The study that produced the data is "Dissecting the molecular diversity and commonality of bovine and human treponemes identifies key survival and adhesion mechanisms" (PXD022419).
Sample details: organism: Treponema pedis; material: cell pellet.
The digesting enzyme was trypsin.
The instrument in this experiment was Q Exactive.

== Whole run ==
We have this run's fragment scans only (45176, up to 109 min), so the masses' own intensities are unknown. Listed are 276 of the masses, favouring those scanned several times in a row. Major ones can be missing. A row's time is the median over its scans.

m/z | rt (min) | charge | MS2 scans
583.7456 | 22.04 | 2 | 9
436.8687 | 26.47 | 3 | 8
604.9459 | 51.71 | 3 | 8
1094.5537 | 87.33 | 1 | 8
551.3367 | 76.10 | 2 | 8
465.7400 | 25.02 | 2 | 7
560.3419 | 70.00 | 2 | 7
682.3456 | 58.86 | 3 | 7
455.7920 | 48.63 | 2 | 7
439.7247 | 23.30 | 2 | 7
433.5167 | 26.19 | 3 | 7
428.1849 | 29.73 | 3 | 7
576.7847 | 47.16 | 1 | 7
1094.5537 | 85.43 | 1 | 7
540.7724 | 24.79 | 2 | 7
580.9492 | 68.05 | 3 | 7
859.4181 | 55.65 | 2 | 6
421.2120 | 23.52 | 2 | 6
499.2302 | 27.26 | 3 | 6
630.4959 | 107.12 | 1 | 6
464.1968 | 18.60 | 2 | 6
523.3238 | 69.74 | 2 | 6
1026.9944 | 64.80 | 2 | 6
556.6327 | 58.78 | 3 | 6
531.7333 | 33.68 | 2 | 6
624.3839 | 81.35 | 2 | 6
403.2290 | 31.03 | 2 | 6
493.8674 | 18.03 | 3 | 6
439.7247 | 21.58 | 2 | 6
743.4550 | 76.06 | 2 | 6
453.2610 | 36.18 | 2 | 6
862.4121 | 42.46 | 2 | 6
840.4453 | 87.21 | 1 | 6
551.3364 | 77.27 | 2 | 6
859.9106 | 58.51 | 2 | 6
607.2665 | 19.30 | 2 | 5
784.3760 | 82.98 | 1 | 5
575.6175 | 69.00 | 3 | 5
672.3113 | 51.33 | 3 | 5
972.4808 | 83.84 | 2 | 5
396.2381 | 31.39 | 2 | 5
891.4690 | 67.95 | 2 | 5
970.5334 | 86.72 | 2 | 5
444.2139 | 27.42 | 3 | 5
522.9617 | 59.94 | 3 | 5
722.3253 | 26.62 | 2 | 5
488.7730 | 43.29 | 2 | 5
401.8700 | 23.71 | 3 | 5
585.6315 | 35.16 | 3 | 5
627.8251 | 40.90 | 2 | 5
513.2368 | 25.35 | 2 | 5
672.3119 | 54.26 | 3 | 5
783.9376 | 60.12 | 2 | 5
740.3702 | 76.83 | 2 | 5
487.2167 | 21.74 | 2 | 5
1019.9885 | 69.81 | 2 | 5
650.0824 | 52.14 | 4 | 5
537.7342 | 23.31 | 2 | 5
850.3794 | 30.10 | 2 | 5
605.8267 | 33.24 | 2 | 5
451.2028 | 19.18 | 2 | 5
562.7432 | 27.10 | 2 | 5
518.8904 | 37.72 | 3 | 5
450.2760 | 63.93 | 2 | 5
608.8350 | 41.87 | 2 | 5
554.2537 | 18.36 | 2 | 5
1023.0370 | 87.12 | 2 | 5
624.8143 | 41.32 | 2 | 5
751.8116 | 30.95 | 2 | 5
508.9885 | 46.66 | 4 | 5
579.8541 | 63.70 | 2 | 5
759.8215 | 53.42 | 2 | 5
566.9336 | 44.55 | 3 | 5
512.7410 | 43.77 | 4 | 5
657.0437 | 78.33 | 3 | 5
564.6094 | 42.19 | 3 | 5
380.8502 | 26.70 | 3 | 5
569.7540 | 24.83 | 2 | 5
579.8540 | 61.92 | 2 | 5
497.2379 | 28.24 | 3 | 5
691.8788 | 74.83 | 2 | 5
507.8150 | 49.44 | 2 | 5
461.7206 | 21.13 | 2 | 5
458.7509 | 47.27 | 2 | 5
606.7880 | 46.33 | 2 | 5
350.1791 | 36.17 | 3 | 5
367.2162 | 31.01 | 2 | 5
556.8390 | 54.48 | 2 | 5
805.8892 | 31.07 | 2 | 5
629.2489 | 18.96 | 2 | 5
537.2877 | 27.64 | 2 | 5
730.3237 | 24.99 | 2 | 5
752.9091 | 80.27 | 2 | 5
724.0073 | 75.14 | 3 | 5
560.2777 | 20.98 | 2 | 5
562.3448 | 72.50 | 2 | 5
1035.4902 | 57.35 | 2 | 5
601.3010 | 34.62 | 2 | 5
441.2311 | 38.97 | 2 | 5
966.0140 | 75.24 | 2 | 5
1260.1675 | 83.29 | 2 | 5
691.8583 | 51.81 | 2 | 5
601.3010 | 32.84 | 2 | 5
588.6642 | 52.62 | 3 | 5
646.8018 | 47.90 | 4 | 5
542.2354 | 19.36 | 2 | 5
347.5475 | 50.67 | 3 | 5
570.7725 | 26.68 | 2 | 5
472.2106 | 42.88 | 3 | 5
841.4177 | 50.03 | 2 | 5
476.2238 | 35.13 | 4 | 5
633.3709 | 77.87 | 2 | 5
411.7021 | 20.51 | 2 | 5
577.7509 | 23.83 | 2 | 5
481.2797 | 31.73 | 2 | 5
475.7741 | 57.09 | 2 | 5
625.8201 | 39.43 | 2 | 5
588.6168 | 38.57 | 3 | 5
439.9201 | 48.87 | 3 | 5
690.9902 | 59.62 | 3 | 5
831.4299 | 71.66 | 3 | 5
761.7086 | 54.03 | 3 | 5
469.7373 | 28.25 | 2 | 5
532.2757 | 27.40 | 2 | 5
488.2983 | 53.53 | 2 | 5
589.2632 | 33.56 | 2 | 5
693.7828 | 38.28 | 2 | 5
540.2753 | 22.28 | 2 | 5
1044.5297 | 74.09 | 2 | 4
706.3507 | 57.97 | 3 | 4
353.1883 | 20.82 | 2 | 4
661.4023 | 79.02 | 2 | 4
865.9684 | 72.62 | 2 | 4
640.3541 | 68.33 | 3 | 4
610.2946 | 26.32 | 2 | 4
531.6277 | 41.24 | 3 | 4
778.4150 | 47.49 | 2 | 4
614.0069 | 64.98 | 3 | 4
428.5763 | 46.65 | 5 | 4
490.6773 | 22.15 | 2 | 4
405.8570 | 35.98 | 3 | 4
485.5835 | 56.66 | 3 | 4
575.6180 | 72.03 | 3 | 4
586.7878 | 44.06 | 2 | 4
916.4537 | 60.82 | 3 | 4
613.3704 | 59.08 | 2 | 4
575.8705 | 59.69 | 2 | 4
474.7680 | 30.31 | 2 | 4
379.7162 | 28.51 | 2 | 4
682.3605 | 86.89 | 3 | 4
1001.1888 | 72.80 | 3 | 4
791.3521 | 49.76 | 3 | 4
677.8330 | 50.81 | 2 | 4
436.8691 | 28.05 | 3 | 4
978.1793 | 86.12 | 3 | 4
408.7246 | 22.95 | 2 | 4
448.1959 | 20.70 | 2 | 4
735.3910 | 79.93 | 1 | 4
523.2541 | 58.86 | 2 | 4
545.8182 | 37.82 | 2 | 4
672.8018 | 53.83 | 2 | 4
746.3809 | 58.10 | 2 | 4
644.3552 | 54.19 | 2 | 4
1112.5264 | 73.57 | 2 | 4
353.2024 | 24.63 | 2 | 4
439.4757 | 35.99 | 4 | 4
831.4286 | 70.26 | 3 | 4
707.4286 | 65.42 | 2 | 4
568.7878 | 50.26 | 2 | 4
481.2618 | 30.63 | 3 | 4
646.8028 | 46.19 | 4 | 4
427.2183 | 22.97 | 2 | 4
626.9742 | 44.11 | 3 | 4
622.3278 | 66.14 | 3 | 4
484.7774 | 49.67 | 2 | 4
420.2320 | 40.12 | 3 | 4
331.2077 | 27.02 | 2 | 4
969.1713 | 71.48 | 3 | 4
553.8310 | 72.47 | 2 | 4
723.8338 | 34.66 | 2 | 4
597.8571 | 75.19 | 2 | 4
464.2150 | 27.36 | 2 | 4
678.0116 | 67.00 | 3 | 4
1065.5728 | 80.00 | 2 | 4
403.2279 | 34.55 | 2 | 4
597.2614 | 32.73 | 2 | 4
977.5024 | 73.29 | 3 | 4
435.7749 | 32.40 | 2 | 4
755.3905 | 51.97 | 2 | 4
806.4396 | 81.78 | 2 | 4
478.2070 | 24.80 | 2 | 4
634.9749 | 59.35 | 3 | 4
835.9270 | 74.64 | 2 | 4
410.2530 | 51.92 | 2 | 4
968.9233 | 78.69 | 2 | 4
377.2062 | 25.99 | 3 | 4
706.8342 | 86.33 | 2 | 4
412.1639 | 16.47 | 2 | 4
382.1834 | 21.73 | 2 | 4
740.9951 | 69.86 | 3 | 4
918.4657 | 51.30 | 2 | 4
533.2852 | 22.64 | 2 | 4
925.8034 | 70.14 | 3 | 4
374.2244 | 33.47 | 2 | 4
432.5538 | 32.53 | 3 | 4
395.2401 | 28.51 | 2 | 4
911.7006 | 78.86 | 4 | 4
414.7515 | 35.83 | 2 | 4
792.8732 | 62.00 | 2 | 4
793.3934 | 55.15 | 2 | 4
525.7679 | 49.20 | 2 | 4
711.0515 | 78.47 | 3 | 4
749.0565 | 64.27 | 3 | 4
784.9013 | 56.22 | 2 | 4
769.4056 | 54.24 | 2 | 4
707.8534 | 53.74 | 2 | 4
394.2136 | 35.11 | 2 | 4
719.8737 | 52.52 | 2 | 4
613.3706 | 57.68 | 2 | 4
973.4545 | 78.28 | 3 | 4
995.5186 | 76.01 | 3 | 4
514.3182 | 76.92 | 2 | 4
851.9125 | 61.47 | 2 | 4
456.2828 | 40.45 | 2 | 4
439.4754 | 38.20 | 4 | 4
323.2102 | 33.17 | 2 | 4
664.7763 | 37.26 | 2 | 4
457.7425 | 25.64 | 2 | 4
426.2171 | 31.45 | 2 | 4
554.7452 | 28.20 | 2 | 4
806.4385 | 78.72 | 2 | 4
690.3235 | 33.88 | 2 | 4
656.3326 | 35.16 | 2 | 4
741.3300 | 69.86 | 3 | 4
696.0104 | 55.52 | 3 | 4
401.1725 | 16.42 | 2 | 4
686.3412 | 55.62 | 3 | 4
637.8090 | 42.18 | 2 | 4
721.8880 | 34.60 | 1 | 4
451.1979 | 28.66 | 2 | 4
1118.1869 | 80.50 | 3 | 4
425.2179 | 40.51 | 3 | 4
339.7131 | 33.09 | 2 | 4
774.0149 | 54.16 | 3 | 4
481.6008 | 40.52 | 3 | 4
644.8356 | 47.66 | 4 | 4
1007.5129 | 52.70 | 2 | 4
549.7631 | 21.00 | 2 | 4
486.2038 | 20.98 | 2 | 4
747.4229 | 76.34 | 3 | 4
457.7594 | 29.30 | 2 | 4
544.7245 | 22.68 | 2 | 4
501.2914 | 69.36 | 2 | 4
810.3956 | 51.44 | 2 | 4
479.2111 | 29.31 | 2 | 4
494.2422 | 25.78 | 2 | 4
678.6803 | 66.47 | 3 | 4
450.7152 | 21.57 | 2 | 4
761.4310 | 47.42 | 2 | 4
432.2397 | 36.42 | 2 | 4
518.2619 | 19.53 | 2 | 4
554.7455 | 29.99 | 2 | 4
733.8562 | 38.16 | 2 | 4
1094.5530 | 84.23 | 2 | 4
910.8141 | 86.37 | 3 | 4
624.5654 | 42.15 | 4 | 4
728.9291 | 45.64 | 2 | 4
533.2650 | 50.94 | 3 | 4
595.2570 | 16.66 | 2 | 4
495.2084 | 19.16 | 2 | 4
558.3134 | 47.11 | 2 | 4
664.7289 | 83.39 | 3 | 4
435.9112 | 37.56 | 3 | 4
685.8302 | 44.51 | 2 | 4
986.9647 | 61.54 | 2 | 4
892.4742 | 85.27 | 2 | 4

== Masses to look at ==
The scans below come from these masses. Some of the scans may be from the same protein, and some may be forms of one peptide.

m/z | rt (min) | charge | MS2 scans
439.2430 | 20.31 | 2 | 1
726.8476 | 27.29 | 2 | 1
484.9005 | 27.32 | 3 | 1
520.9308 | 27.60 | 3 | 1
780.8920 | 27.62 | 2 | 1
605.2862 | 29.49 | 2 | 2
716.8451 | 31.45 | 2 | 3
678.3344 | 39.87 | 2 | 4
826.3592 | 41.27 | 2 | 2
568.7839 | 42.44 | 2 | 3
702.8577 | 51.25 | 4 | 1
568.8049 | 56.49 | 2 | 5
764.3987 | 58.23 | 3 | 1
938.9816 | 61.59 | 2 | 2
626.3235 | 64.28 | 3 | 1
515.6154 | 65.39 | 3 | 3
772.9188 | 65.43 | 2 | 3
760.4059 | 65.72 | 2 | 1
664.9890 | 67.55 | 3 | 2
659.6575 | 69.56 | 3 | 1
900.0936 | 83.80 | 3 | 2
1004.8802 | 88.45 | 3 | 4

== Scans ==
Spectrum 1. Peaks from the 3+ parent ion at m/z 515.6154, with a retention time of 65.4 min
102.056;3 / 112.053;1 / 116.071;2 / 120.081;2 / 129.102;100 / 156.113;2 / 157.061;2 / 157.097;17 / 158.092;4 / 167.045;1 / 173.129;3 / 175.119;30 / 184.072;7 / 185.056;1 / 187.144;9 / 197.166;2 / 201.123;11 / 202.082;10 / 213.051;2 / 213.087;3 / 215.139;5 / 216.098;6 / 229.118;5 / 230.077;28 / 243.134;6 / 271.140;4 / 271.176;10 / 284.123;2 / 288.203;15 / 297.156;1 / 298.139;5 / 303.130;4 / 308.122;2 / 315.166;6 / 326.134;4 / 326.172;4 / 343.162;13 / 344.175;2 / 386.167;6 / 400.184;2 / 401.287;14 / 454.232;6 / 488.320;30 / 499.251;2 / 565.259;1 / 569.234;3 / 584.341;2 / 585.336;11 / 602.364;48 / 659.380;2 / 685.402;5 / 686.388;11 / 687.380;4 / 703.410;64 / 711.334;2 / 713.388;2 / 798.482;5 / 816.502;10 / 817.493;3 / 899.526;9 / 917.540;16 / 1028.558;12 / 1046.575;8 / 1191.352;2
Matched peaks: y1 +R 175.119, y2 +L 288.203, y3 +L 401.287, y4 +S 488.320, y5 +N 602.364, y6 +T 703.410, y7 +L 816.502, y8 +T 917.540, y9 +E 1046.575, b2 +GV 157.097, b3 +N 271.140, b4 +D 386.167, b5 +L 499.251, y1-NH3 158.092, y2-NH3 271.176, y5-NH3 585.336, y6-H2O 685.402, y6-NH3 686.388, y7-H2O 798.482, y8-H2O 899.526, b7-H2O 711.334, a2 129.102, SL-CO internal 173.129, NS-H2O internal 184.072, TL-CO internal 187.144, SL internal 201.123, NS internal 202.082, TL internal 215.139, TN internal 216.098, DL internal 229.118, ND internal 230.077, LE internal 243.134, NSL-H2O internal 297.156, TNS internal 303.130, NSL internal 315.166, NDL internal 343.162, immonium E 102.056
Putative peptide: GVNDLETLTNSLLR (confident, 99%)
From: Filament protein A (cfpA, S6A2D1, Treponema pedis)

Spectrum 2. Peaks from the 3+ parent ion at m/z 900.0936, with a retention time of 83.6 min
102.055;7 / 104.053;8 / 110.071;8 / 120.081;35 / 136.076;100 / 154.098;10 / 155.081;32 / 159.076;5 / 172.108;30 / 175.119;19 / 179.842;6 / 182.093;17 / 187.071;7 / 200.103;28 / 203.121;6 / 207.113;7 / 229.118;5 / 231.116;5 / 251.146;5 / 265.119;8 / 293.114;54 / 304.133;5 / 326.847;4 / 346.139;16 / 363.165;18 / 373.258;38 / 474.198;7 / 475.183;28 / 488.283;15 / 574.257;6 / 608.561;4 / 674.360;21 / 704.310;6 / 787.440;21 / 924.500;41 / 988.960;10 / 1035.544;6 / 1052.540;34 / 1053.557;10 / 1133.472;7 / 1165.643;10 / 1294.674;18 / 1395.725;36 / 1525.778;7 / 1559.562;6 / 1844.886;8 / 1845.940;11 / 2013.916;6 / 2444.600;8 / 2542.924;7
Matched peaks: y1 +R 175.119, y3 +VV 373.258, y4 +D 488.283, y5 +W 674.360, y6 +L 787.440, y7 +H 924.500, y9 +IQ 1165.643, y10 +E 1294.674, y11 +T 1395.725, y15 1845.940, b2 +QA 200.103, b3 +Y 363.165, y8-NH3 1035.544, b2-H2O 182.093, b3-NH3 346.139, b4-H2O 474.198, b4-NH3 475.183, b5-NH3 574.257, b6-H2O 704.310, a2 172.108, VM-CO internal 203.121, EV internal 229.118, VM internal 231.116, YE-CO internal 265.119, YE internal 293.114, immonium E 102.055, immonium M 104.053, immonium H 110.071, immonium F 120.081, immonium Y 136.076
Putative peptide: QAYEVMMSSFETEIQHLWDVVR (confident, 99%)
From: Filament protein A (cfpA, S6A2D1, Treponema pedis)

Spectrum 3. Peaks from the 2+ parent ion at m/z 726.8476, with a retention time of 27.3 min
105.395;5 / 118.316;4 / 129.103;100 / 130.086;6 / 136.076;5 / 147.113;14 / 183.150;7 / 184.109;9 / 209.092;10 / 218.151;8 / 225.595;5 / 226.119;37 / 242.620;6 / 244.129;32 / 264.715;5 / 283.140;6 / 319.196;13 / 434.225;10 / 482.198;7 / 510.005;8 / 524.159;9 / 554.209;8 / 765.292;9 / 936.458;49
Matched peaks: y1 +K 147.113, y2 +A 218.151, y3 +T 319.196, y4 +D 434.225, y8 936.458, b2 +DK 244.129, y1-H2O 129.103, y1-NH3 130.086, b2-H2O 226.119, immonium Y 136.076
Putative peptide: DKTGDPLYEDTAK (confident, 99%)
From: Filament protein A (cfpA, S6A2D1, Treponema pedis)

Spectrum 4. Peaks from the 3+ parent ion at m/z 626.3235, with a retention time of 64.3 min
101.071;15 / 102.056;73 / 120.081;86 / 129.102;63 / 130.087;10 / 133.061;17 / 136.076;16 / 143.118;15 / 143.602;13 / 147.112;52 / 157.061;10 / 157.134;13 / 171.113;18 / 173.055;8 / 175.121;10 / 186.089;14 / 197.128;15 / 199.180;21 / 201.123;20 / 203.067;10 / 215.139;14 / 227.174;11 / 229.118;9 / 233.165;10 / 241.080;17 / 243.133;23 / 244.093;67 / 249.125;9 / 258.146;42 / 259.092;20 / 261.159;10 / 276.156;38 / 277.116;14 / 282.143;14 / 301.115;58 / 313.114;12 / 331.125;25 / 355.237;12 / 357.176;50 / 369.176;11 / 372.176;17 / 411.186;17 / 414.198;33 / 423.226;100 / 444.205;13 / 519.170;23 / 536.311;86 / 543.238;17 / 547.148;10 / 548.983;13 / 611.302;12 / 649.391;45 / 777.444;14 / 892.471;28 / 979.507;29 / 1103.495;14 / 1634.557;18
Matched peaks: y1 +K 147.112, y2 +E 276.156, y3 +F 423.226, y4 +I 536.311, y5 +I 649.391, y7 +GA 777.444, y8 +D 892.471, y9 +S 979.507, b2 +ID 229.118, b3 +Q 357.176, b4 +G 414.198, y1-H2O 129.102, y1-NH3 130.087, y2-H2O 258.146, a2 201.123, GL-CO internal 143.118, GL internal 171.113, DG internal 173.055, QG internal 186.089, II-CO internal 199.180, SD internal 203.067, LE-CO internal 215.139, II internal 227.174, IF-CO internal 233.165, EE-H2O internal 241.080, LE internal 243.133, DQ internal 244.093, FE-CO internal 249.125, EE internal 259.092, IF internal 261.159, FE internal 277.116, DQG internal 301.115, SDGA internal 331.125, LEE internal 372.176, immonium Q 101.071, immonium E 102.056, immonium F 120.081
Putative peptide: IDQGLEELSDGAIIFEK (confident, 99%)
From: Filament protein A (cfpA, S6A2D1, Treponema pedis)

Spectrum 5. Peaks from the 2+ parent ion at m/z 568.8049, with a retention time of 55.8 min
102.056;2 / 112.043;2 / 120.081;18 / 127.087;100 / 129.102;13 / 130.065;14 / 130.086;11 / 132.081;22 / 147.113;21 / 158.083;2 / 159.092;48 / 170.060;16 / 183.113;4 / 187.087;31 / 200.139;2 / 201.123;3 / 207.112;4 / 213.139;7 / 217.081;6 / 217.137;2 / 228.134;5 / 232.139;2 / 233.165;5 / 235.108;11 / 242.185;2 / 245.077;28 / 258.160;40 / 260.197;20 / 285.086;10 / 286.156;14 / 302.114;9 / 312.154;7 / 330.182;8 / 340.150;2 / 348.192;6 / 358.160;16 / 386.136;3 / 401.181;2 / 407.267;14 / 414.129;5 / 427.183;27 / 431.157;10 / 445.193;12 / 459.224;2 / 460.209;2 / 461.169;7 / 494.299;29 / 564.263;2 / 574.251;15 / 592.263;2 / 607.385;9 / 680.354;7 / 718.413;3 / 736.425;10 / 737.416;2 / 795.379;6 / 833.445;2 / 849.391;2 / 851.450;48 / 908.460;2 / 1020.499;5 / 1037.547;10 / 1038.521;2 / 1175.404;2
Matched peaks: y1 +K 147.113, y2 +I 260.197, y3 +F 407.267, y4 +S 494.299, y5 +I 607.385, y6 +E 736.425, y7 +D 851.450, b2 +VW 286.156, b3 +D 401.181, y1-H2O 129.102, y1-NH3 130.086, y2-H2O 242.185, y6-H2O 718.413, y7-H2O 833.445, y8-NH3 1020.499, a2 258.160, IS-H2O internal 183.113, IS internal 201.123, SF-CO internal 207.112, DE-CO internal 217.081, SF internal 235.108, DE internal 245.077, WD internal 302.114, ISF-H2O internal 330.182, DEI-H2O internal 340.150, ISF internal 348.192, DEI internal 358.160, WDE internal 431.157, DEIS internal 445.193, immonium E 102.056, immonium F 120.081, immonium W 159.092
Putative peptide: VWDEISFIK (confident, 99%)
From: Filament protein A (cfpA, S6A2D1, Treponema pedis)

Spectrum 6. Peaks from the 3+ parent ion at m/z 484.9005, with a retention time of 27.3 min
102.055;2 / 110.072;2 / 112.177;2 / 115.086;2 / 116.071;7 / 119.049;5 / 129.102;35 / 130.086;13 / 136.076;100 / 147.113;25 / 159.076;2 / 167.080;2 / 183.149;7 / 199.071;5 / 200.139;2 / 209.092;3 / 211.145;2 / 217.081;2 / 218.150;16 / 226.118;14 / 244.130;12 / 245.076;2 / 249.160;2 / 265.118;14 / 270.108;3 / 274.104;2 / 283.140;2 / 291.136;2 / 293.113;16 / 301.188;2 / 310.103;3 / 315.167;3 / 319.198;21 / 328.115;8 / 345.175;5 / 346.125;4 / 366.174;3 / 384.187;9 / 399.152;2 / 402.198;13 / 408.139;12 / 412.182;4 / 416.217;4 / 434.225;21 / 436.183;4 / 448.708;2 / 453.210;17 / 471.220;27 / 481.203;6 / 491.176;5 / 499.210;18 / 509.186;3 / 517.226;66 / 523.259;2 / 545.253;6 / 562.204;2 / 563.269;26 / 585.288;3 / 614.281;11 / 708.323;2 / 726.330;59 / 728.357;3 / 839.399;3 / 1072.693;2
The same neutral mass as scan 3, at another charge and at about the same time. Shared peaks include that scan's b2, y1, y2, y3 and y4.
Matched peaks: y1 +K 147.113, y2 +A 218.150, y3 +T 319.198, y4 +D 434.225, y5 +E 563.269, y6 +Y 726.330, b2 +DK 244.130, b3 +T 345.175, b4 +G 402.198, b5 +D 517.226, b6 +P 614.281, y1-H2O 129.102, y1-NH3 130.086, y2-H2O 200.139, y3-H2O 301.188, y4-H2O 416.217, y5-H2O 545.253, y6-H2O 708.323, b2-H2O 226.118, b4-H2O 384.187, b5-H2O 499.210, TG internal 159.076, PL-CO internal 183.149, DT-H2O internal 199.071, PL internal 211.145, DT internal 217.081, ED internal 245.076, YE-CO internal 265.118, GDP internal 270.108, TGD internal 274.104, YE internal 293.113, EDT-H2O internal 328.115, EDT internal 346.125, YED internal 408.139, YEDT internal 509.186, immonium E 102.055, immonium Y 136.076
Putative peptide: DKTGDPLYEDTAK (confident, 99%)
From: Filament protein A (cfpA, S6A2D1, Treponema pedis)

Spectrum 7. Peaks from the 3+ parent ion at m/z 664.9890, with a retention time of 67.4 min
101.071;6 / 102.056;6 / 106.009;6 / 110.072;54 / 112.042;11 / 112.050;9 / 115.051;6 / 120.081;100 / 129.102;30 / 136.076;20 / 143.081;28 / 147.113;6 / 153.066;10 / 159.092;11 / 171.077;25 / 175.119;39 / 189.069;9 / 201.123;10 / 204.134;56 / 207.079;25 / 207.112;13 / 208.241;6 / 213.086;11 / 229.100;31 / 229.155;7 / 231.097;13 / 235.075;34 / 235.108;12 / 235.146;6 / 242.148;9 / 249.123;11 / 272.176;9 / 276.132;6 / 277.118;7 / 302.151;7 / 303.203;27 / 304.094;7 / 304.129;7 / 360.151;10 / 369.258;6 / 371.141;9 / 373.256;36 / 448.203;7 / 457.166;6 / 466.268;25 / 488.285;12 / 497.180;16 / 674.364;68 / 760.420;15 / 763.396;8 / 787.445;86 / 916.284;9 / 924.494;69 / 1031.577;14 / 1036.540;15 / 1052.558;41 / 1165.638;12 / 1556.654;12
Compared with scan 2, the neutral mass is about 705.31 Da lighter. Shared peaks include scan 2's y1, y3, y4, y5, y6, y7 and y9.
Matched peaks: y1 +R 175.119, y3 +VV 373.256, y4 +D 488.285, y5 +W 674.364, y6 +L 787.445, y7 +H 924.494, y8 +Q 1052.558, y9 +I 1165.638, b2 +M(+15.99)S 235.075, b2-CH4SO 171.077, b3-H2O 304.094, a2 207.079, SF-CO internal 207.112, ET-H2O internal 213.086, ET internal 231.097, SF internal 235.108, IQ internal 242.148, FE-CO internal 249.123, FE internal 277.118, immonium Q 101.071, immonium E 102.056, immonium H 110.072, immonium F 120.081, immonium W 159.092
Putative peptide: M(+15.99)SSFETEIQHLWDVVR (confident, 99%)
From: Filament protein A (cfpA, S6A2D1, Treponema pedis)

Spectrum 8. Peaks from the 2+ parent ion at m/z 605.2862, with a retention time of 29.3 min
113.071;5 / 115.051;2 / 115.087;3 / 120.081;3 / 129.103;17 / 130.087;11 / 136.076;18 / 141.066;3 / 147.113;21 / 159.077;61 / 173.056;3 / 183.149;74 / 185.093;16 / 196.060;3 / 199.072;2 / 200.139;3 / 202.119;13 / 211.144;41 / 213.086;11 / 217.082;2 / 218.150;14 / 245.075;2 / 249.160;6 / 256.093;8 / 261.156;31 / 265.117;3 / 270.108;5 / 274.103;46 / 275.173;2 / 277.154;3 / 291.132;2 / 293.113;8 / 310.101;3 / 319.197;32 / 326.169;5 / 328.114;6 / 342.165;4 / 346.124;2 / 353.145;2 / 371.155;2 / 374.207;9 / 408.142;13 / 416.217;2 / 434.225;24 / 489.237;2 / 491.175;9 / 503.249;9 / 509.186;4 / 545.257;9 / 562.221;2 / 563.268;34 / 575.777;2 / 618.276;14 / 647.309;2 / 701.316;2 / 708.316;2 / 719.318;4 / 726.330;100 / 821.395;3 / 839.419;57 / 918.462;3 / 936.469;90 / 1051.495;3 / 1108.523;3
Against scan 6, this peptide measures about 243.12 Da lighter. Shared peaks include that scan's y1, y2, y3, y4, y5 and y6. Shifted by that mass: that scan's b4 to 159.077 (b2 here), b5 to 274.103 (b3 here), b6 to 371.155 (b4 here).
Matched peaks: y1 +K 147.113, y2 +A 218.150, y3 +T 319.197, y4 +D 434.225, y5 +E 563.268, y6 +Y 726.330, y7 +L 839.419, y8 +P 936.469, y9 +D 1051.495, y10 +G 1108.523, b2 +TG 159.077, b3 +D 274.103, b4 +P 371.155, b6 +LY 647.309, y1-H2O 129.103, y1-NH3 130.087, y2-H2O 200.139, y4-H2O 416.217, y5-H2O 545.257, y6-H2O 708.316, y8-H2O 918.462, b2-H2O 141.066, b3-H2O 256.093, b4-H2O 353.145, GD internal 173.056, PL-CO internal 183.149, DP-CO internal 185.093, DT-H2O internal 199.072, PL internal 211.144, DP internal 213.086, DT internal 217.082, ED internal 245.075, LY-CO internal 249.160, YE-CO internal 265.117, GDP internal 270.108, LY internal 277.154, YE internal 293.113, DPL internal 326.169, EDT-H2O internal 328.114, EDT internal 346.124, PLY internal 374.207, YED internal 408.142, DPLY internal 489.237, PLYE internal 503.249, YEDT internal 509.186, PLYED internal 618.276, immonium Y 136.076
Putative peptide: TGDPLYEDTAK (confident, 99%)
From: Filament protein A (cfpA, S6A2D1, Treponema pedis)

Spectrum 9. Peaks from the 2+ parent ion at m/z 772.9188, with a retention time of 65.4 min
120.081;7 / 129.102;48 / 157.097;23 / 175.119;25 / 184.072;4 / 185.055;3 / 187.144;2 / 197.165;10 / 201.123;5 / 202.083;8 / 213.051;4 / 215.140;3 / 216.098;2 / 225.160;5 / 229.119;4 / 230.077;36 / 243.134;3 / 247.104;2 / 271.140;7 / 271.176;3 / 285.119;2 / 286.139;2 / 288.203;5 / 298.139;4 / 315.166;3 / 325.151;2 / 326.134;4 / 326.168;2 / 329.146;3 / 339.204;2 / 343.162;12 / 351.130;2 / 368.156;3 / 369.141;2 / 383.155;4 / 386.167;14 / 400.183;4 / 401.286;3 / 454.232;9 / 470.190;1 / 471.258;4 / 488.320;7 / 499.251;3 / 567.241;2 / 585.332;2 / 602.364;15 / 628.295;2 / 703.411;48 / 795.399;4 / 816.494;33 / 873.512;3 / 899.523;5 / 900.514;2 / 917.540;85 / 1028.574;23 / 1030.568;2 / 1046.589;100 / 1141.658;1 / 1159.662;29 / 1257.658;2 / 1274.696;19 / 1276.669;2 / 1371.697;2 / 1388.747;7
Same neutral mass as scan 1, in a different charge state and at about the same time. Shared peaks include scan 1's y2, y3, y4, y5, y6, y7, y8 and y9.
Matched peaks: y1 +R 175.119, y2 +L 288.203, y3 +L 401.286, y4 +S 488.320, y5 +N 602.364, y6 +T 703.411, y7 +L 816.494, y8 +T 917.540, y9 +E 1046.589, y10 +L 1159.662, y11 +D 1274.696, y12 +N 1388.747, b2 +GV 157.097, b3 +N 271.140, b4 +D 386.167, b5 +L 499.251, b6 +E 628.295, y2-NH3 271.176, y5-NH3 585.332, y8-H2O 899.523, y8-NH3 900.514, y9-H2O 1028.574, y10-H2O 1141.658, y11-NH3 1257.658, b4-H2O 368.156, b4-NH3 369.141, a2 129.102, a5 471.258, NS-H2O internal 184.072, TL-CO internal 187.144, SL internal 201.123, NS internal 202.083, TL internal 215.140, TN internal 216.098, DL internal 229.119, ND internal 230.077, LE internal 243.134, NSL internal 315.166, VND internal 329.146, NDL internal 343.162
Putative peptide: GVNDLETLTNSLLR (confident, 99%)
From: Filament protein A (cfpA, S6A2D1, Treponema pedis)

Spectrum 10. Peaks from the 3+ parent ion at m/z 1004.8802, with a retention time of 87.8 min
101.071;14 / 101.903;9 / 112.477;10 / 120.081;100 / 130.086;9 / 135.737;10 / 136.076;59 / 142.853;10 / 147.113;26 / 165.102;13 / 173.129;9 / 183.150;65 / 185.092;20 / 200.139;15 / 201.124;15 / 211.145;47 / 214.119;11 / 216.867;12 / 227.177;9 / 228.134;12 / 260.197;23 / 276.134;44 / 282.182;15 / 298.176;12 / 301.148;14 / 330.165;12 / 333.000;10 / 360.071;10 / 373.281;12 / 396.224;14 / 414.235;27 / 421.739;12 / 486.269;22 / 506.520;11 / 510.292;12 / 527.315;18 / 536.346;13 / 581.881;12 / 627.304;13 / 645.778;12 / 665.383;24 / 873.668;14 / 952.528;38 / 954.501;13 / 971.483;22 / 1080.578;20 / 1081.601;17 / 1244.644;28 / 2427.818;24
Matched peaks: y1 +K 147.113, y2 +I 260.197, y3 +L 373.281, y4 +Y 536.346, y5 +E 665.383, y8 +STV 952.528, y9 +Q 1080.578, b2 +LS 201.124, b4 +VN 414.235, b5 +I 527.315, y1-NH3 130.086, b3-H2O 282.182, b4-H2O 396.224, b5-NH3 510.292, a2 173.129, PI-CO internal 183.150, SP internal 185.092, NI-CO internal 200.139, PI internal 211.145, VN internal 214.119, IL internal 227.177, NI internal 228.134, FQ internal 276.134, ISP internal 298.176, SVN internal 301.148, SEL internal 330.165, PIFQ internal 486.269, immonium Q 101.071, immonium F 120.081, immonium Y 136.076
Putative peptide: LSVNILDSELISPIFQYQSTVEYLIK (probable, 90%)
From: Filament protein A (cfpA, S6A2D1, Treponema pedis)

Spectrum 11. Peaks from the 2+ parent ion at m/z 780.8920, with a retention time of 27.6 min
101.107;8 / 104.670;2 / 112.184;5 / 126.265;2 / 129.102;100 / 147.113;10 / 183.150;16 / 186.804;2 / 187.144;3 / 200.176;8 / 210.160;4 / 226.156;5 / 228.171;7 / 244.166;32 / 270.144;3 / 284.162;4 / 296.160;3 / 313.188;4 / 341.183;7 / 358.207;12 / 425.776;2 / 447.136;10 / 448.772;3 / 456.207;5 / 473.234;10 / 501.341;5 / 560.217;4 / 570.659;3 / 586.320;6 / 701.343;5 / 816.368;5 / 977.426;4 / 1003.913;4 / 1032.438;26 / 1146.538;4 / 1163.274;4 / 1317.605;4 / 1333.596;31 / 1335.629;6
Matched peaks: y1 +K 147.113, y2 +P 244.166, y3 +N 358.207, y4 +D 473.234, y5 +I 586.320, y6 +D 701.343, y7 +D 816.368, y9 +TD 1032.438, y12 +STI 1333.596, b2 +KV 228.171, b12 1317.605, y1-H2O 129.102, y2-H2O 226.156, y3-NH3 341.183, y4-NH3 456.207, b2-H2O 210.160, a1 101.107, a2 200.176, TDDD internal 447.136
Putative peptide: KVSTITDDDIDNPK (confident, 99%)
From: Filament protein A (cfpA, S6A2D1, Treponema pedis)

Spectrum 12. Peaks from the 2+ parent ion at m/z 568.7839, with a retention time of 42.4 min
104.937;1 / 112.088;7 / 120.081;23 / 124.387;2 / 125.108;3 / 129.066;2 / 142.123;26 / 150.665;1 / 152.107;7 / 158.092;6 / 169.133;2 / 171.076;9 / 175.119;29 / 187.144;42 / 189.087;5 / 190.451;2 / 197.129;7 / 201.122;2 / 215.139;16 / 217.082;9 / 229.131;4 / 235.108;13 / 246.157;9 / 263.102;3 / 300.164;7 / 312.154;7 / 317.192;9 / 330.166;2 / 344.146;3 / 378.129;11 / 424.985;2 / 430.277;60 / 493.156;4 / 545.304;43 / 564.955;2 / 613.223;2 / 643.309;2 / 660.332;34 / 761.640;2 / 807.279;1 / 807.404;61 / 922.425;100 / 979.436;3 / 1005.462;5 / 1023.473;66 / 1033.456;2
Matched peaks: y1 +R 175.119, y2 +A 246.157, y3 +A 317.192, y4 +L 430.277, y5 +D 545.304, y6 +D 660.332, y7 +F 807.404, y8 +D 922.425, y9 +T 1023.473, b2 +IT 215.139, b3 +D 330.166, y1-NH3 158.092, y2-NH3 229.131, y3-NH3 300.164, y6-NH3 643.309, y9-H2O 1005.462, b2-H2O 197.129, b3-H2O 312.154, a2 187.144, TD-CO internal 189.087, TD internal 217.082, DF-CO internal 235.108, DF internal 263.102, DDL internal 344.146, DFD internal 378.129, DFDD internal 493.156, immonium R-NH3 112.088, immonium F 120.081
Putative peptide: ITDFDDLAAR (confident, 99%)
From: Filament protein A (cfpA, S6A2D1, Treponema pedis)

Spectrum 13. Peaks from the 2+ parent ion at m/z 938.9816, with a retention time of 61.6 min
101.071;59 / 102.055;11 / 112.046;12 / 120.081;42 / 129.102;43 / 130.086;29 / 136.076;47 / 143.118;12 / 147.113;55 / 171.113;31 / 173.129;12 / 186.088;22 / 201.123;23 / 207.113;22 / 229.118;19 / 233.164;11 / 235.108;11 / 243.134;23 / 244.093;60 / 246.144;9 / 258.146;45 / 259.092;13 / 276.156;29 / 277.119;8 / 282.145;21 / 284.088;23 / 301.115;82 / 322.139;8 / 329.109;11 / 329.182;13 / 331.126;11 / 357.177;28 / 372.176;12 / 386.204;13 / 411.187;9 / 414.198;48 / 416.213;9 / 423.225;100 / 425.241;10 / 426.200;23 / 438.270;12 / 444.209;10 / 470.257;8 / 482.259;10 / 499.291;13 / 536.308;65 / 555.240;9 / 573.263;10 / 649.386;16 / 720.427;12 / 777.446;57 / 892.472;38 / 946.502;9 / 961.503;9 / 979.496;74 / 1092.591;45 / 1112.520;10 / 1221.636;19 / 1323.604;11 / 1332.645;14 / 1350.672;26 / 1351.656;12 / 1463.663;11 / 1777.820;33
The same neutral mass as scan 4, in a different charge state, but 3 min earlier. Shared peaks include that scan's y1, y2, y3, y4, y5, y7, y8 and y9.
Matched peaks: y1 +K 147.113, y2 +E 276.156, y3 +F 423.225, y4 +I 536.308, y5 +I 649.386, y6 +A 720.427, y7 +G 777.446, y8 +D 892.472, y9 +S 979.496, y10 +L 1092.591, y11 +E 1221.636, y12 +E 1350.672, b2 +ID 229.118, b3 +Q 357.177, b4 +G 414.198, y1-H2O 129.102, y1-NH3 130.086, y2-H2O 258.146, y9-H2O 961.503, y12-H2O 1332.645, a2 201.123, a3 329.182, a4 386.204, GL-CO internal 143.118, GL internal 171.113, QG internal 186.088, LE internal 243.134, DQ internal 244.093, EE internal 259.092, FE internal 277.119, DQG internal 301.115, SDGA internal 331.126, LEE internal 372.176, immonium Q 101.071, immonium E 102.055, immonium F 120.081
Putative peptide: IDQGLEELSDGAIIFEK (confident, 99%)
From: Filament protein A (cfpA, S6A2D1, Treponema pedis)

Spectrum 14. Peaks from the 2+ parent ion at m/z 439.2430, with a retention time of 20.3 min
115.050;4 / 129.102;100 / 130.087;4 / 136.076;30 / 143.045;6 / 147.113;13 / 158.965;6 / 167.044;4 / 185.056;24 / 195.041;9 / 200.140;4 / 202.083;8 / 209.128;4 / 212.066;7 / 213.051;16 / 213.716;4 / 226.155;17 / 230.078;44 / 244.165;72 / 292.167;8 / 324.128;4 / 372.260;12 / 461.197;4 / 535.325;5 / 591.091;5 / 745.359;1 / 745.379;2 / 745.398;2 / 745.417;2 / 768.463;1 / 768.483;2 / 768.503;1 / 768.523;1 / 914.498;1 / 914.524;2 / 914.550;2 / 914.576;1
Matched peaks: y1 +K 147.113, y2 +P 244.165, y3 +K 372.260, y4 +Y 535.325, b2 +DN 230.078, y1-H2O 129.102, y1-NH3 130.087, y2-H2O 226.155, b2-H2O 212.066, b2-NH3 213.051, a2 202.083, YK internal 292.167, immonium Y 136.076
Putative peptide: DNLYKPK (confident, 99%)
From: Filament protein A (cfpA, S6A2D1, Treponema pedis)

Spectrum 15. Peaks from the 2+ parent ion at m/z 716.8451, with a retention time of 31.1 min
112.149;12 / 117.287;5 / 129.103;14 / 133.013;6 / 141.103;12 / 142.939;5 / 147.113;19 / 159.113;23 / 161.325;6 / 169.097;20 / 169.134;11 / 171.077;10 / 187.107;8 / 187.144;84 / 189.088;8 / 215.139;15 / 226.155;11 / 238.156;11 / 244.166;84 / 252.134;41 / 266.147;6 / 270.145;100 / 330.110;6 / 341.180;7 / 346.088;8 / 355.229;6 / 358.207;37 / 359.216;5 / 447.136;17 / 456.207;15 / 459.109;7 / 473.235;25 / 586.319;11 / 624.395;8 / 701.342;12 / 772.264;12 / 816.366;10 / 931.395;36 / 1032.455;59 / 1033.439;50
Relative to scan 11, the neutral mass is about 128.09 Da lighter. The peaks in common include that scan's y1, y2, y3, y4, y5, y6, y7 and y9.
Matched peaks: y1 +K 147.113, y2 +P 244.166, y3 +N 358.207, y4 +D 473.235, y5 +I 586.319, y6 +D 701.342, y7 +D 816.366, y8 +D 931.395, y9 +T 1032.455, b2 +VS 187.107, y1-H2O 129.103, y2-H2O 226.155, y3-NH3 341.180, y4-NH3 456.207, b2-H2O 169.097, b3-H2O 270.145, a2 159.113, ST-H2O internal 171.077, TI-CO internal 187.144, ST internal 189.088, TI internal 215.139, DDD internal 346.088, TDDD internal 447.136
Putative peptide: VSTITDDDIDNPK (confident, 99%)
From: Filament protein A (cfpA, S6A2D1, Treponema pedis)

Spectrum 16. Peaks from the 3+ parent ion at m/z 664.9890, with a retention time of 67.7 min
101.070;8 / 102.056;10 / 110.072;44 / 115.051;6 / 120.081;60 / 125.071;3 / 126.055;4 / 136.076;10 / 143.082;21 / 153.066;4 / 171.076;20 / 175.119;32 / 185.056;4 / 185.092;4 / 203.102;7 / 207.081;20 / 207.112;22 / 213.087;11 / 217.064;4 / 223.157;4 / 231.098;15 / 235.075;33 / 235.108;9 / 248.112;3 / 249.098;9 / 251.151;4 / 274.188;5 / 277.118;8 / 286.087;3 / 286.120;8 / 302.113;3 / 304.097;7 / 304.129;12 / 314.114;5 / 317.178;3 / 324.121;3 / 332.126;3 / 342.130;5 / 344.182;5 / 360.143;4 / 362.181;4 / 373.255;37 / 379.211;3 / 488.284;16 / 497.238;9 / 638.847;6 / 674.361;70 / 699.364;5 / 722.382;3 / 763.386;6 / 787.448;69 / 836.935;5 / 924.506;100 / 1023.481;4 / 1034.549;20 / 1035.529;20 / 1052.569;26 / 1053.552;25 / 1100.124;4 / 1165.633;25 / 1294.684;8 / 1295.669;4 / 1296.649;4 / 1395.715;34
The same precursor as scan 7 and at about the same time. The peaks in common include that scan's y1, y3, y4, y5, y6, y7, y8 and y9.
Matched peaks: y1 +R 175.119, y2 +V 274.188, y3 +V 373.255, y4 +D 488.284, y5 +W 674.361, y6 +L 787.448, y7 +H 924.506, y8 +Q 1052.569, y9 +I 1165.633, y10 +E 1294.684, b2 +M(+15.99)S 235.075, y8-H2O 1034.549, y8-NH3 1035.529, y10-H2O++ 638.847, b2-CH4SO 171.076, b2-H2O 217.064, b3-H2O 304.097, a2 207.081, ET-CO internal 203.102, SF-CO internal 207.112, ET-H2O internal 213.087, HL-CO internal 223.157, ET internal 231.098, SF internal 235.108, HL internal 251.151, FE internal 277.118, WD internal 302.113, TEI internal 344.182, IQH internal 379.211, immonium Q 101.070, immonium E 102.056, immonium H 110.072, immonium F 120.081
Putative peptide: M(+15.99)SSFETEIQHLWDVVR (confident, 99%)
From: Filament protein A (cfpA, S6A2D1, Treponema pedis)

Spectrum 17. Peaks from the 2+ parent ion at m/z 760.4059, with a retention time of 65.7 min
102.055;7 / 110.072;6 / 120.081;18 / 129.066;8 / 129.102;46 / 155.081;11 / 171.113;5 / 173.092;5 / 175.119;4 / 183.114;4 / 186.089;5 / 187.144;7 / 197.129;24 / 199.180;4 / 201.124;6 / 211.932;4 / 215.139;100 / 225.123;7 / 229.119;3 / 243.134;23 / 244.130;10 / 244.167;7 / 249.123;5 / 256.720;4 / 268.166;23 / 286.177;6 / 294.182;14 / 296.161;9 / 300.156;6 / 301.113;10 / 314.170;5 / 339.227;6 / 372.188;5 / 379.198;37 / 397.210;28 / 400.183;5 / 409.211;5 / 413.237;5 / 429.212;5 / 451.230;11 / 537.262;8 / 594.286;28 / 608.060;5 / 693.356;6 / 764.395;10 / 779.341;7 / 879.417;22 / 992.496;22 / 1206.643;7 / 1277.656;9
Matched peaks: y2 +KF 294.182, y3 +D 409.211, y5 +GA 537.262, y6 +G 594.286, y7 +V 693.356, y8 +A 764.395, y9 +D 879.417, y10 +L 992.496, y12 +TL 1206.643, y13 +A 1277.656, b2 +EI 243.134, b3 +A 314.170, b2-H2O 225.123, b3-H2O 296.161, b4-H2O 397.210, a1 102.055, a2 215.139, a3 286.177, GA internal 129.066, AT-H2O internal 155.081, AV internal 171.113, AT internal 173.092, LD-CO internal 201.124, LD internal 229.119, DK internal 244.130, LDA internal 300.156, GGAD internal 301.113, GADK internal 372.188, LLDA internal 413.237, immonium F 120.081
Putative peptide: EIATLLDAVGGADKF (confident, 99%)
From: Filament protein A (cfpA, S6A2D1, Treponema pedis)

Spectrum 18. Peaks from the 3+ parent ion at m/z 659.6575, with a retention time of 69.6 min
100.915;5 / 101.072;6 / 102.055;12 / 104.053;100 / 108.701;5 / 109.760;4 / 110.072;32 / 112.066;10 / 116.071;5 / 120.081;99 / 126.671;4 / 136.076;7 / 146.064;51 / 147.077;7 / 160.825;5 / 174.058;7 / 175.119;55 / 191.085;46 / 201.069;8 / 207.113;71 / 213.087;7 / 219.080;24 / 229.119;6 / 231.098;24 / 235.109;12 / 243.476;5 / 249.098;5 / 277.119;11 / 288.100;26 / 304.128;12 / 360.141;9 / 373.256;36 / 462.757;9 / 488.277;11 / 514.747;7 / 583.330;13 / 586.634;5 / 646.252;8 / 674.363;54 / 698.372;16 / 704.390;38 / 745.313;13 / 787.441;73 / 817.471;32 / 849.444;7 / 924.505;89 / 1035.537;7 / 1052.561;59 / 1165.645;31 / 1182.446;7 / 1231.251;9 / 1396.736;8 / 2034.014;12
Relative to scan 7, this peptide measures about 15.99 Da lighter. Shared peaks include scan 7's y1, y3, y4, y5, y6, y7, y8 and y9. Moved by the same mass: scan 7's b2 to 219.080.
Matched peaks: y1 +R 175.119, y3 +VV 373.256, y4 +D 488.277, y5 +W 674.363, y6 +L 787.441, y7 +H 924.505, y7++ 462.757, y8 +Q 1052.561, y9 +I 1165.645, y9++ 583.330, y11++ +TE 698.372, b2 +MS 219.080, y8-NH3 1035.537, b2-H2O 201.069, b3-H2O 288.100, a2 191.085, SF-CO internal 207.113, ET-H2O internal 213.087, ET internal 231.098, SF internal 235.109, FE internal 277.119, ETE internal 360.141, immonium Q 101.072, immonium E 102.055, immonium M 104.053, immonium H 110.072, immonium F 120.081
Putative peptide: MSSFETEIQHLWDVVR (confident, 99%)
From: Filament protein A (cfpA, S6A2D1, Treponema pedis)

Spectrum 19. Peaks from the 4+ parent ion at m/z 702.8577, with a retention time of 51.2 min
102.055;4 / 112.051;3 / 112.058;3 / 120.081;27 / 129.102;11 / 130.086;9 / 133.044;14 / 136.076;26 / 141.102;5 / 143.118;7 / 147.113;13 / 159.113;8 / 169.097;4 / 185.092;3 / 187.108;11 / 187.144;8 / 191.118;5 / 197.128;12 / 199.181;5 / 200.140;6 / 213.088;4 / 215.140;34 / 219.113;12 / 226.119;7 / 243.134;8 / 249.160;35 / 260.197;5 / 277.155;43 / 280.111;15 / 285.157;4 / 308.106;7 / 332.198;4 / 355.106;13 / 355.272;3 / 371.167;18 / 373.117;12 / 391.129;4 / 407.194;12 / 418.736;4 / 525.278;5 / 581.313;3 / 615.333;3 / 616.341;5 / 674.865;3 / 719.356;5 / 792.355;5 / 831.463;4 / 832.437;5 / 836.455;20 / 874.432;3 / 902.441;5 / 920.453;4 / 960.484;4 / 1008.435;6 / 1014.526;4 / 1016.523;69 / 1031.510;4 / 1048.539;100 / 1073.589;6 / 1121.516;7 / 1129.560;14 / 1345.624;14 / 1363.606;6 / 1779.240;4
Matched peaks: y1 +K 147.113, y2 +I 260.197, y6 836.455, y6++ 418.736, y8 +PD 1048.539, y9++ +L 581.313, b2 +EL 243.134, b19++ 1129.560, y1-H2O 129.102, y1-NH3 130.086, y8-NH3 1031.510, b8-H2O 1014.526, b11-H2O 1345.624, b16-H2O++ 920.453, a1 102.055, a2 215.140, VAN internal 285.157, immonium Y 136.076
Putative peptide: ELILREYDDTDVANLPDERYQIK (probable, 90%)
From: Filament protein A (cfpA, S6A2D1, Treponema pedis)

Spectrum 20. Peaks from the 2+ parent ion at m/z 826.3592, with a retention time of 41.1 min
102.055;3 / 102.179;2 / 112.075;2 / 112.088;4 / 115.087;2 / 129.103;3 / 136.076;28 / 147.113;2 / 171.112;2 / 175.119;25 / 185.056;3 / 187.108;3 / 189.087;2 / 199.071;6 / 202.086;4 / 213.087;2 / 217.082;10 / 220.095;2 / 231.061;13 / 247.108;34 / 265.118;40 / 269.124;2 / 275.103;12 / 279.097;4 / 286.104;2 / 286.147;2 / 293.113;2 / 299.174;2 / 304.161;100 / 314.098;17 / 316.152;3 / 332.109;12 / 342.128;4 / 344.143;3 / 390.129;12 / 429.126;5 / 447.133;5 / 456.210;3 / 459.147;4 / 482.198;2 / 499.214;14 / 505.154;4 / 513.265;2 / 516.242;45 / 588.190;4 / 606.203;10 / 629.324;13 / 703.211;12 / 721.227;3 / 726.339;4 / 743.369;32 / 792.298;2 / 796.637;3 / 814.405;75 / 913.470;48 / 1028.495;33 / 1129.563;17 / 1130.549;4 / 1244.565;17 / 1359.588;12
Matched peaks: y1 +R 175.119, y2 +E 304.161, y4 +PD 516.242, y5 +L 629.324, y6 +N 743.369, y7 +A 814.405, y8 +V 913.470, y9 +D 1028.495, y11 +DT 1244.565, y12 +D 1359.588, b2 +EY 293.113, y2-H2O 286.147, y4-NH3 499.214, y6-NH3 726.339, b2-H2O 275.103, b3-H2O 390.129, b4-H2O 505.154, b5-H2O 606.203, b6-H2O 721.227, a1 102.055, a2 265.118, VA internal 171.112, DT-CO internal 189.087, DT-H2O internal 199.071, PD internal 213.087, DT internal 217.082, DD internal 231.061, YD internal 279.097, ANL internal 299.174, DDT-H2O internal 314.098, TDV internal 316.152, DDT internal 332.109, PDE internal 342.128, DDTD internal 447.133, immonium R-NH3 112.088, immonium Y 136.076
Putative peptide: EYDDTDVANLPDER (confident, 99%)
From: Filament protein A (cfpA, S6A2D1, Treponema pedis)

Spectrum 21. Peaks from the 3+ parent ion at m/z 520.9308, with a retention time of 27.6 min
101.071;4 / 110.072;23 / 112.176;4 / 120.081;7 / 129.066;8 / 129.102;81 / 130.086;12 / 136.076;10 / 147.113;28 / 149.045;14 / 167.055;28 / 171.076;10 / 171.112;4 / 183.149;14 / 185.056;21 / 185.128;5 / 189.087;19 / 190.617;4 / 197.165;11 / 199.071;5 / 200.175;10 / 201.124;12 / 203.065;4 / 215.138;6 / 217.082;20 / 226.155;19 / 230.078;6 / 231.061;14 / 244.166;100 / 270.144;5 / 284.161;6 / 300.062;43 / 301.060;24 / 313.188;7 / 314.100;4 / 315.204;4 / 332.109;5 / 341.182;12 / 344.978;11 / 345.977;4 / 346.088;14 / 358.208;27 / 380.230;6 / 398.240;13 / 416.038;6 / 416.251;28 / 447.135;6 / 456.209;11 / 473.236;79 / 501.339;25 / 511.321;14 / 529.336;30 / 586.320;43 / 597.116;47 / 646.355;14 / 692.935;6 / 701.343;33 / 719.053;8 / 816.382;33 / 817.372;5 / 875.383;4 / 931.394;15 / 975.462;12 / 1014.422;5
Same neutral mass as scan 11, at another charge and at about the same time. Shared peaks include scan 11's y1, y2, y3, y4, y5 and y6.
Matched peaks: y1 +K 147.113, y2 +P 244.166, y3 +N 358.208, y4 +D 473.236, y5 +I 586.320, y6 +D 701.343, y8 +DD 931.394, b3 +KVS 315.204, b4 +T 416.251, b5 +I 529.336, b9 975.462, y1-H2O 129.102, y1-NH3 130.086, y2-H2O 226.155, y3-NH3 341.182, y4-NH3 456.209, b4-H2O 398.240, b5-H2O 511.321, a2 200.175, a5 501.339, ST-H2O internal 171.076, ST internal 189.087, TD-H2O internal 199.071, DD-CO internal 203.065, TI internal 215.138, TD internal 217.082, DN internal 230.078, DD internal 231.061, TDD-H2O internal 314.100, TDD internal 332.109, DDD internal 346.088, TDDD internal 447.135
Putative peptide: KVSTITDDDIDNPK (confident, 99%)
From: Filament protein A (cfpA, S6A2D1, Treponema pedis)

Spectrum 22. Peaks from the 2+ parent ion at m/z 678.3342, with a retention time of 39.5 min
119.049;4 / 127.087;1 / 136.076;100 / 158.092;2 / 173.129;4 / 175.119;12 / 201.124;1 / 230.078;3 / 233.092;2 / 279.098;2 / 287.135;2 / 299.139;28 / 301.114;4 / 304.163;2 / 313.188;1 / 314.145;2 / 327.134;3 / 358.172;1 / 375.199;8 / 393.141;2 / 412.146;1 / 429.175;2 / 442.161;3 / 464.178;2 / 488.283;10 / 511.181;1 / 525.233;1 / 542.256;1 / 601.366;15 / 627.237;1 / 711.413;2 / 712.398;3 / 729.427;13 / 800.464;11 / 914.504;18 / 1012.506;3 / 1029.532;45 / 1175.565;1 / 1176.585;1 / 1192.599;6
Matched peaks: y1 +R 175.119, y2 +E 304.163, y3 +A 375.199, y4 +L 488.283, y5 +L 601.366, y6 +Q 729.427, y7 +A 800.464, y8 +N 914.504, y9 +D 1029.532, y10 +Y 1192.599, b2 +YY 327.134, b3 +D 442.161, b5 +NA 627.237, y1-NH3 158.092, y2-NH3 287.135, y3-NH3 358.172, y6-H2O 711.413, y6-NH3 712.398, y9-NH3 1012.506, y10-NH3 1175.565, a2 299.139, DN internal 230.078, YD internal 279.098, DNA internal 301.114, AQL internal 313.188, NAQ internal 314.145, YDN internal 393.141, DNAQ internal 429.175, YDNA internal 464.178, immonium Y 136.076
Putative peptide: YYDNAQLLAER (confident, 99%)
From: Filament protein A (cfpA, S6A2D1, Treponema pedis)

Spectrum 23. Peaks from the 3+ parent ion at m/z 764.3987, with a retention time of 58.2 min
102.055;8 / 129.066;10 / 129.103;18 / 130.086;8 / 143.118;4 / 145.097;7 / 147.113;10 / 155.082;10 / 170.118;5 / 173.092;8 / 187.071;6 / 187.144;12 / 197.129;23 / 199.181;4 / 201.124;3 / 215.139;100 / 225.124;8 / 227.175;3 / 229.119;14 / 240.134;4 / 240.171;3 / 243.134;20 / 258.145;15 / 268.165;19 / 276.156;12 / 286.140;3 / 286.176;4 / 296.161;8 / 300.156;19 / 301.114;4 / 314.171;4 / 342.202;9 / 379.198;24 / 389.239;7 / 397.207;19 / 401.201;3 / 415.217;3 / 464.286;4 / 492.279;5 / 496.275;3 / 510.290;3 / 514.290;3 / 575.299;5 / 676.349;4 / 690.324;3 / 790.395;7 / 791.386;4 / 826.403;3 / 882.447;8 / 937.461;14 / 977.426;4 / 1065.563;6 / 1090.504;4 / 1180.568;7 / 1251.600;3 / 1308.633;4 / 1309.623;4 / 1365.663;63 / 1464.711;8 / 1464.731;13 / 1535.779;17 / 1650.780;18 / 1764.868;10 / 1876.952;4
Relative to scan 17, this peptide measures about 771.38 Da heavier. The peaks in common include that scan's b2 and b3. Shifted by that mass: that scan's y2 to 1065.563 (y9 here), y3 to 1180.568 (y10 here), y5 to 1308.633 (y12 here), y6 to 1365.663 (y13 here), y7 to 1464.731 (y14 here).
Matched peaks: y1 +K 147.113, y2 +E 276.156, y3 +I 389.239, y5 +GE 575.299, y6 +T 676.349, y7 +N 790.395, y8 +F 937.461, y9 +K 1065.563, y10 +D 1180.568, y11 +A 1251.600, y12 +G 1308.633, y13 +G 1365.663, y14 +V 1464.731, y15 +A 1535.779, y16 +D 1650.780, y17++ +L 882.447, y18 +L 1876.952, b2 +EI 243.134, b3 +A 314.171, b4 +T 415.217, y1-H2O 129.103, y1-NH3 130.086, y2-H2O 258.145, b2-H2O 225.124, b3-H2O 296.161, b4-H2O 397.207, b5-H2O 510.290, a1 102.055, a2 215.139, a3 286.176, GA internal 129.066, AT-CO internal 145.097, AT-H2O internal 155.082, AT internal 173.092, DA internal 187.071, LL-CO internal 199.181, LD-CO internal 201.124, LL internal 227.175, LD internal 229.119, DAV internal 286.140, LDA internal 300.156, GGAD internal 301.114, LLD internal 342.202, TGEI internal 401.201
Putative peptide: EIATLLDAVGGADKFNTGEIEK (confident, 99%)
From: Filament protein A (cfpA, S6A2D1, Treponema pedis)

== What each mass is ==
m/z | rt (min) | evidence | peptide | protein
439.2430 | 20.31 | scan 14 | DNLYKPK | cfpA
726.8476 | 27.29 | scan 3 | DKTGDPLYEDTAK | cfpA
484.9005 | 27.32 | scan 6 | DKTGDPLYEDTAK | cfpA
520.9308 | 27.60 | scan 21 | KVSTITDDDIDNPK | cfpA
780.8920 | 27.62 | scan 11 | KVSTITDDDIDNPK | cfpA
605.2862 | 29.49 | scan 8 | TGDPLYEDTAK | cfpA
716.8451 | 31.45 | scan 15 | VSTITDDDIDNPK | cfpA
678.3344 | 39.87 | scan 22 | YYDNAQLLAER | cfpA
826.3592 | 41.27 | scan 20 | EYDDTDVANLPDER | cfpA
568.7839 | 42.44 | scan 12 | ITDFDDLAAR | cfpA
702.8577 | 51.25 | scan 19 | ELILREYDDTDVANLPDERYQIK | cfpA
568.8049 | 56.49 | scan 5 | VWDEISFIK | cfpA
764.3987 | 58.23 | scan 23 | EIATLLDAVGGADKFNTGEIEK | cfpA
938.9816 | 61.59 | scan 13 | IDQGLEELSDGAIIFEK | cfpA
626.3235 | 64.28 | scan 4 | IDQGLEELSDGAIIFEK | cfpA
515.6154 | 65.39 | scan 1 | GVNDLETLTNSLLR | cfpA
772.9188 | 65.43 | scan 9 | GVNDLETLTNSLLR | cfpA
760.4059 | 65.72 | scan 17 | EIATLLDAVGGADKF | cfpA
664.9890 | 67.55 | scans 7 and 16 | M(+15.99)SSFETEIQHLWDVVR | cfpA
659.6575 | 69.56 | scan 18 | MSSFETEIQHLWDVVR | cfpA
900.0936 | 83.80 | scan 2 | QAYEVMMSSFETEIQHLWDVVR | cfpA
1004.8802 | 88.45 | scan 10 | LSVNILDSELISPIFQYQSTVEYLIK | cfpA

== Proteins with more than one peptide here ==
- Scans 1, 2, 3, 4, 5, 6, 7, 8, 9, 10, 11, 12, 13, 14, 15, 16, 17, 18, 19, 20, 21, 22 and 23: 17 peptides of Filament protein A (cfpA, S6A2D1, Treponema pedis). These scans cover residues 31-52, 68-81, 105-111, 118-143, 166-182, 185-198, 277-299, 302-334, 346-355 and 366-387 of its 593 residues.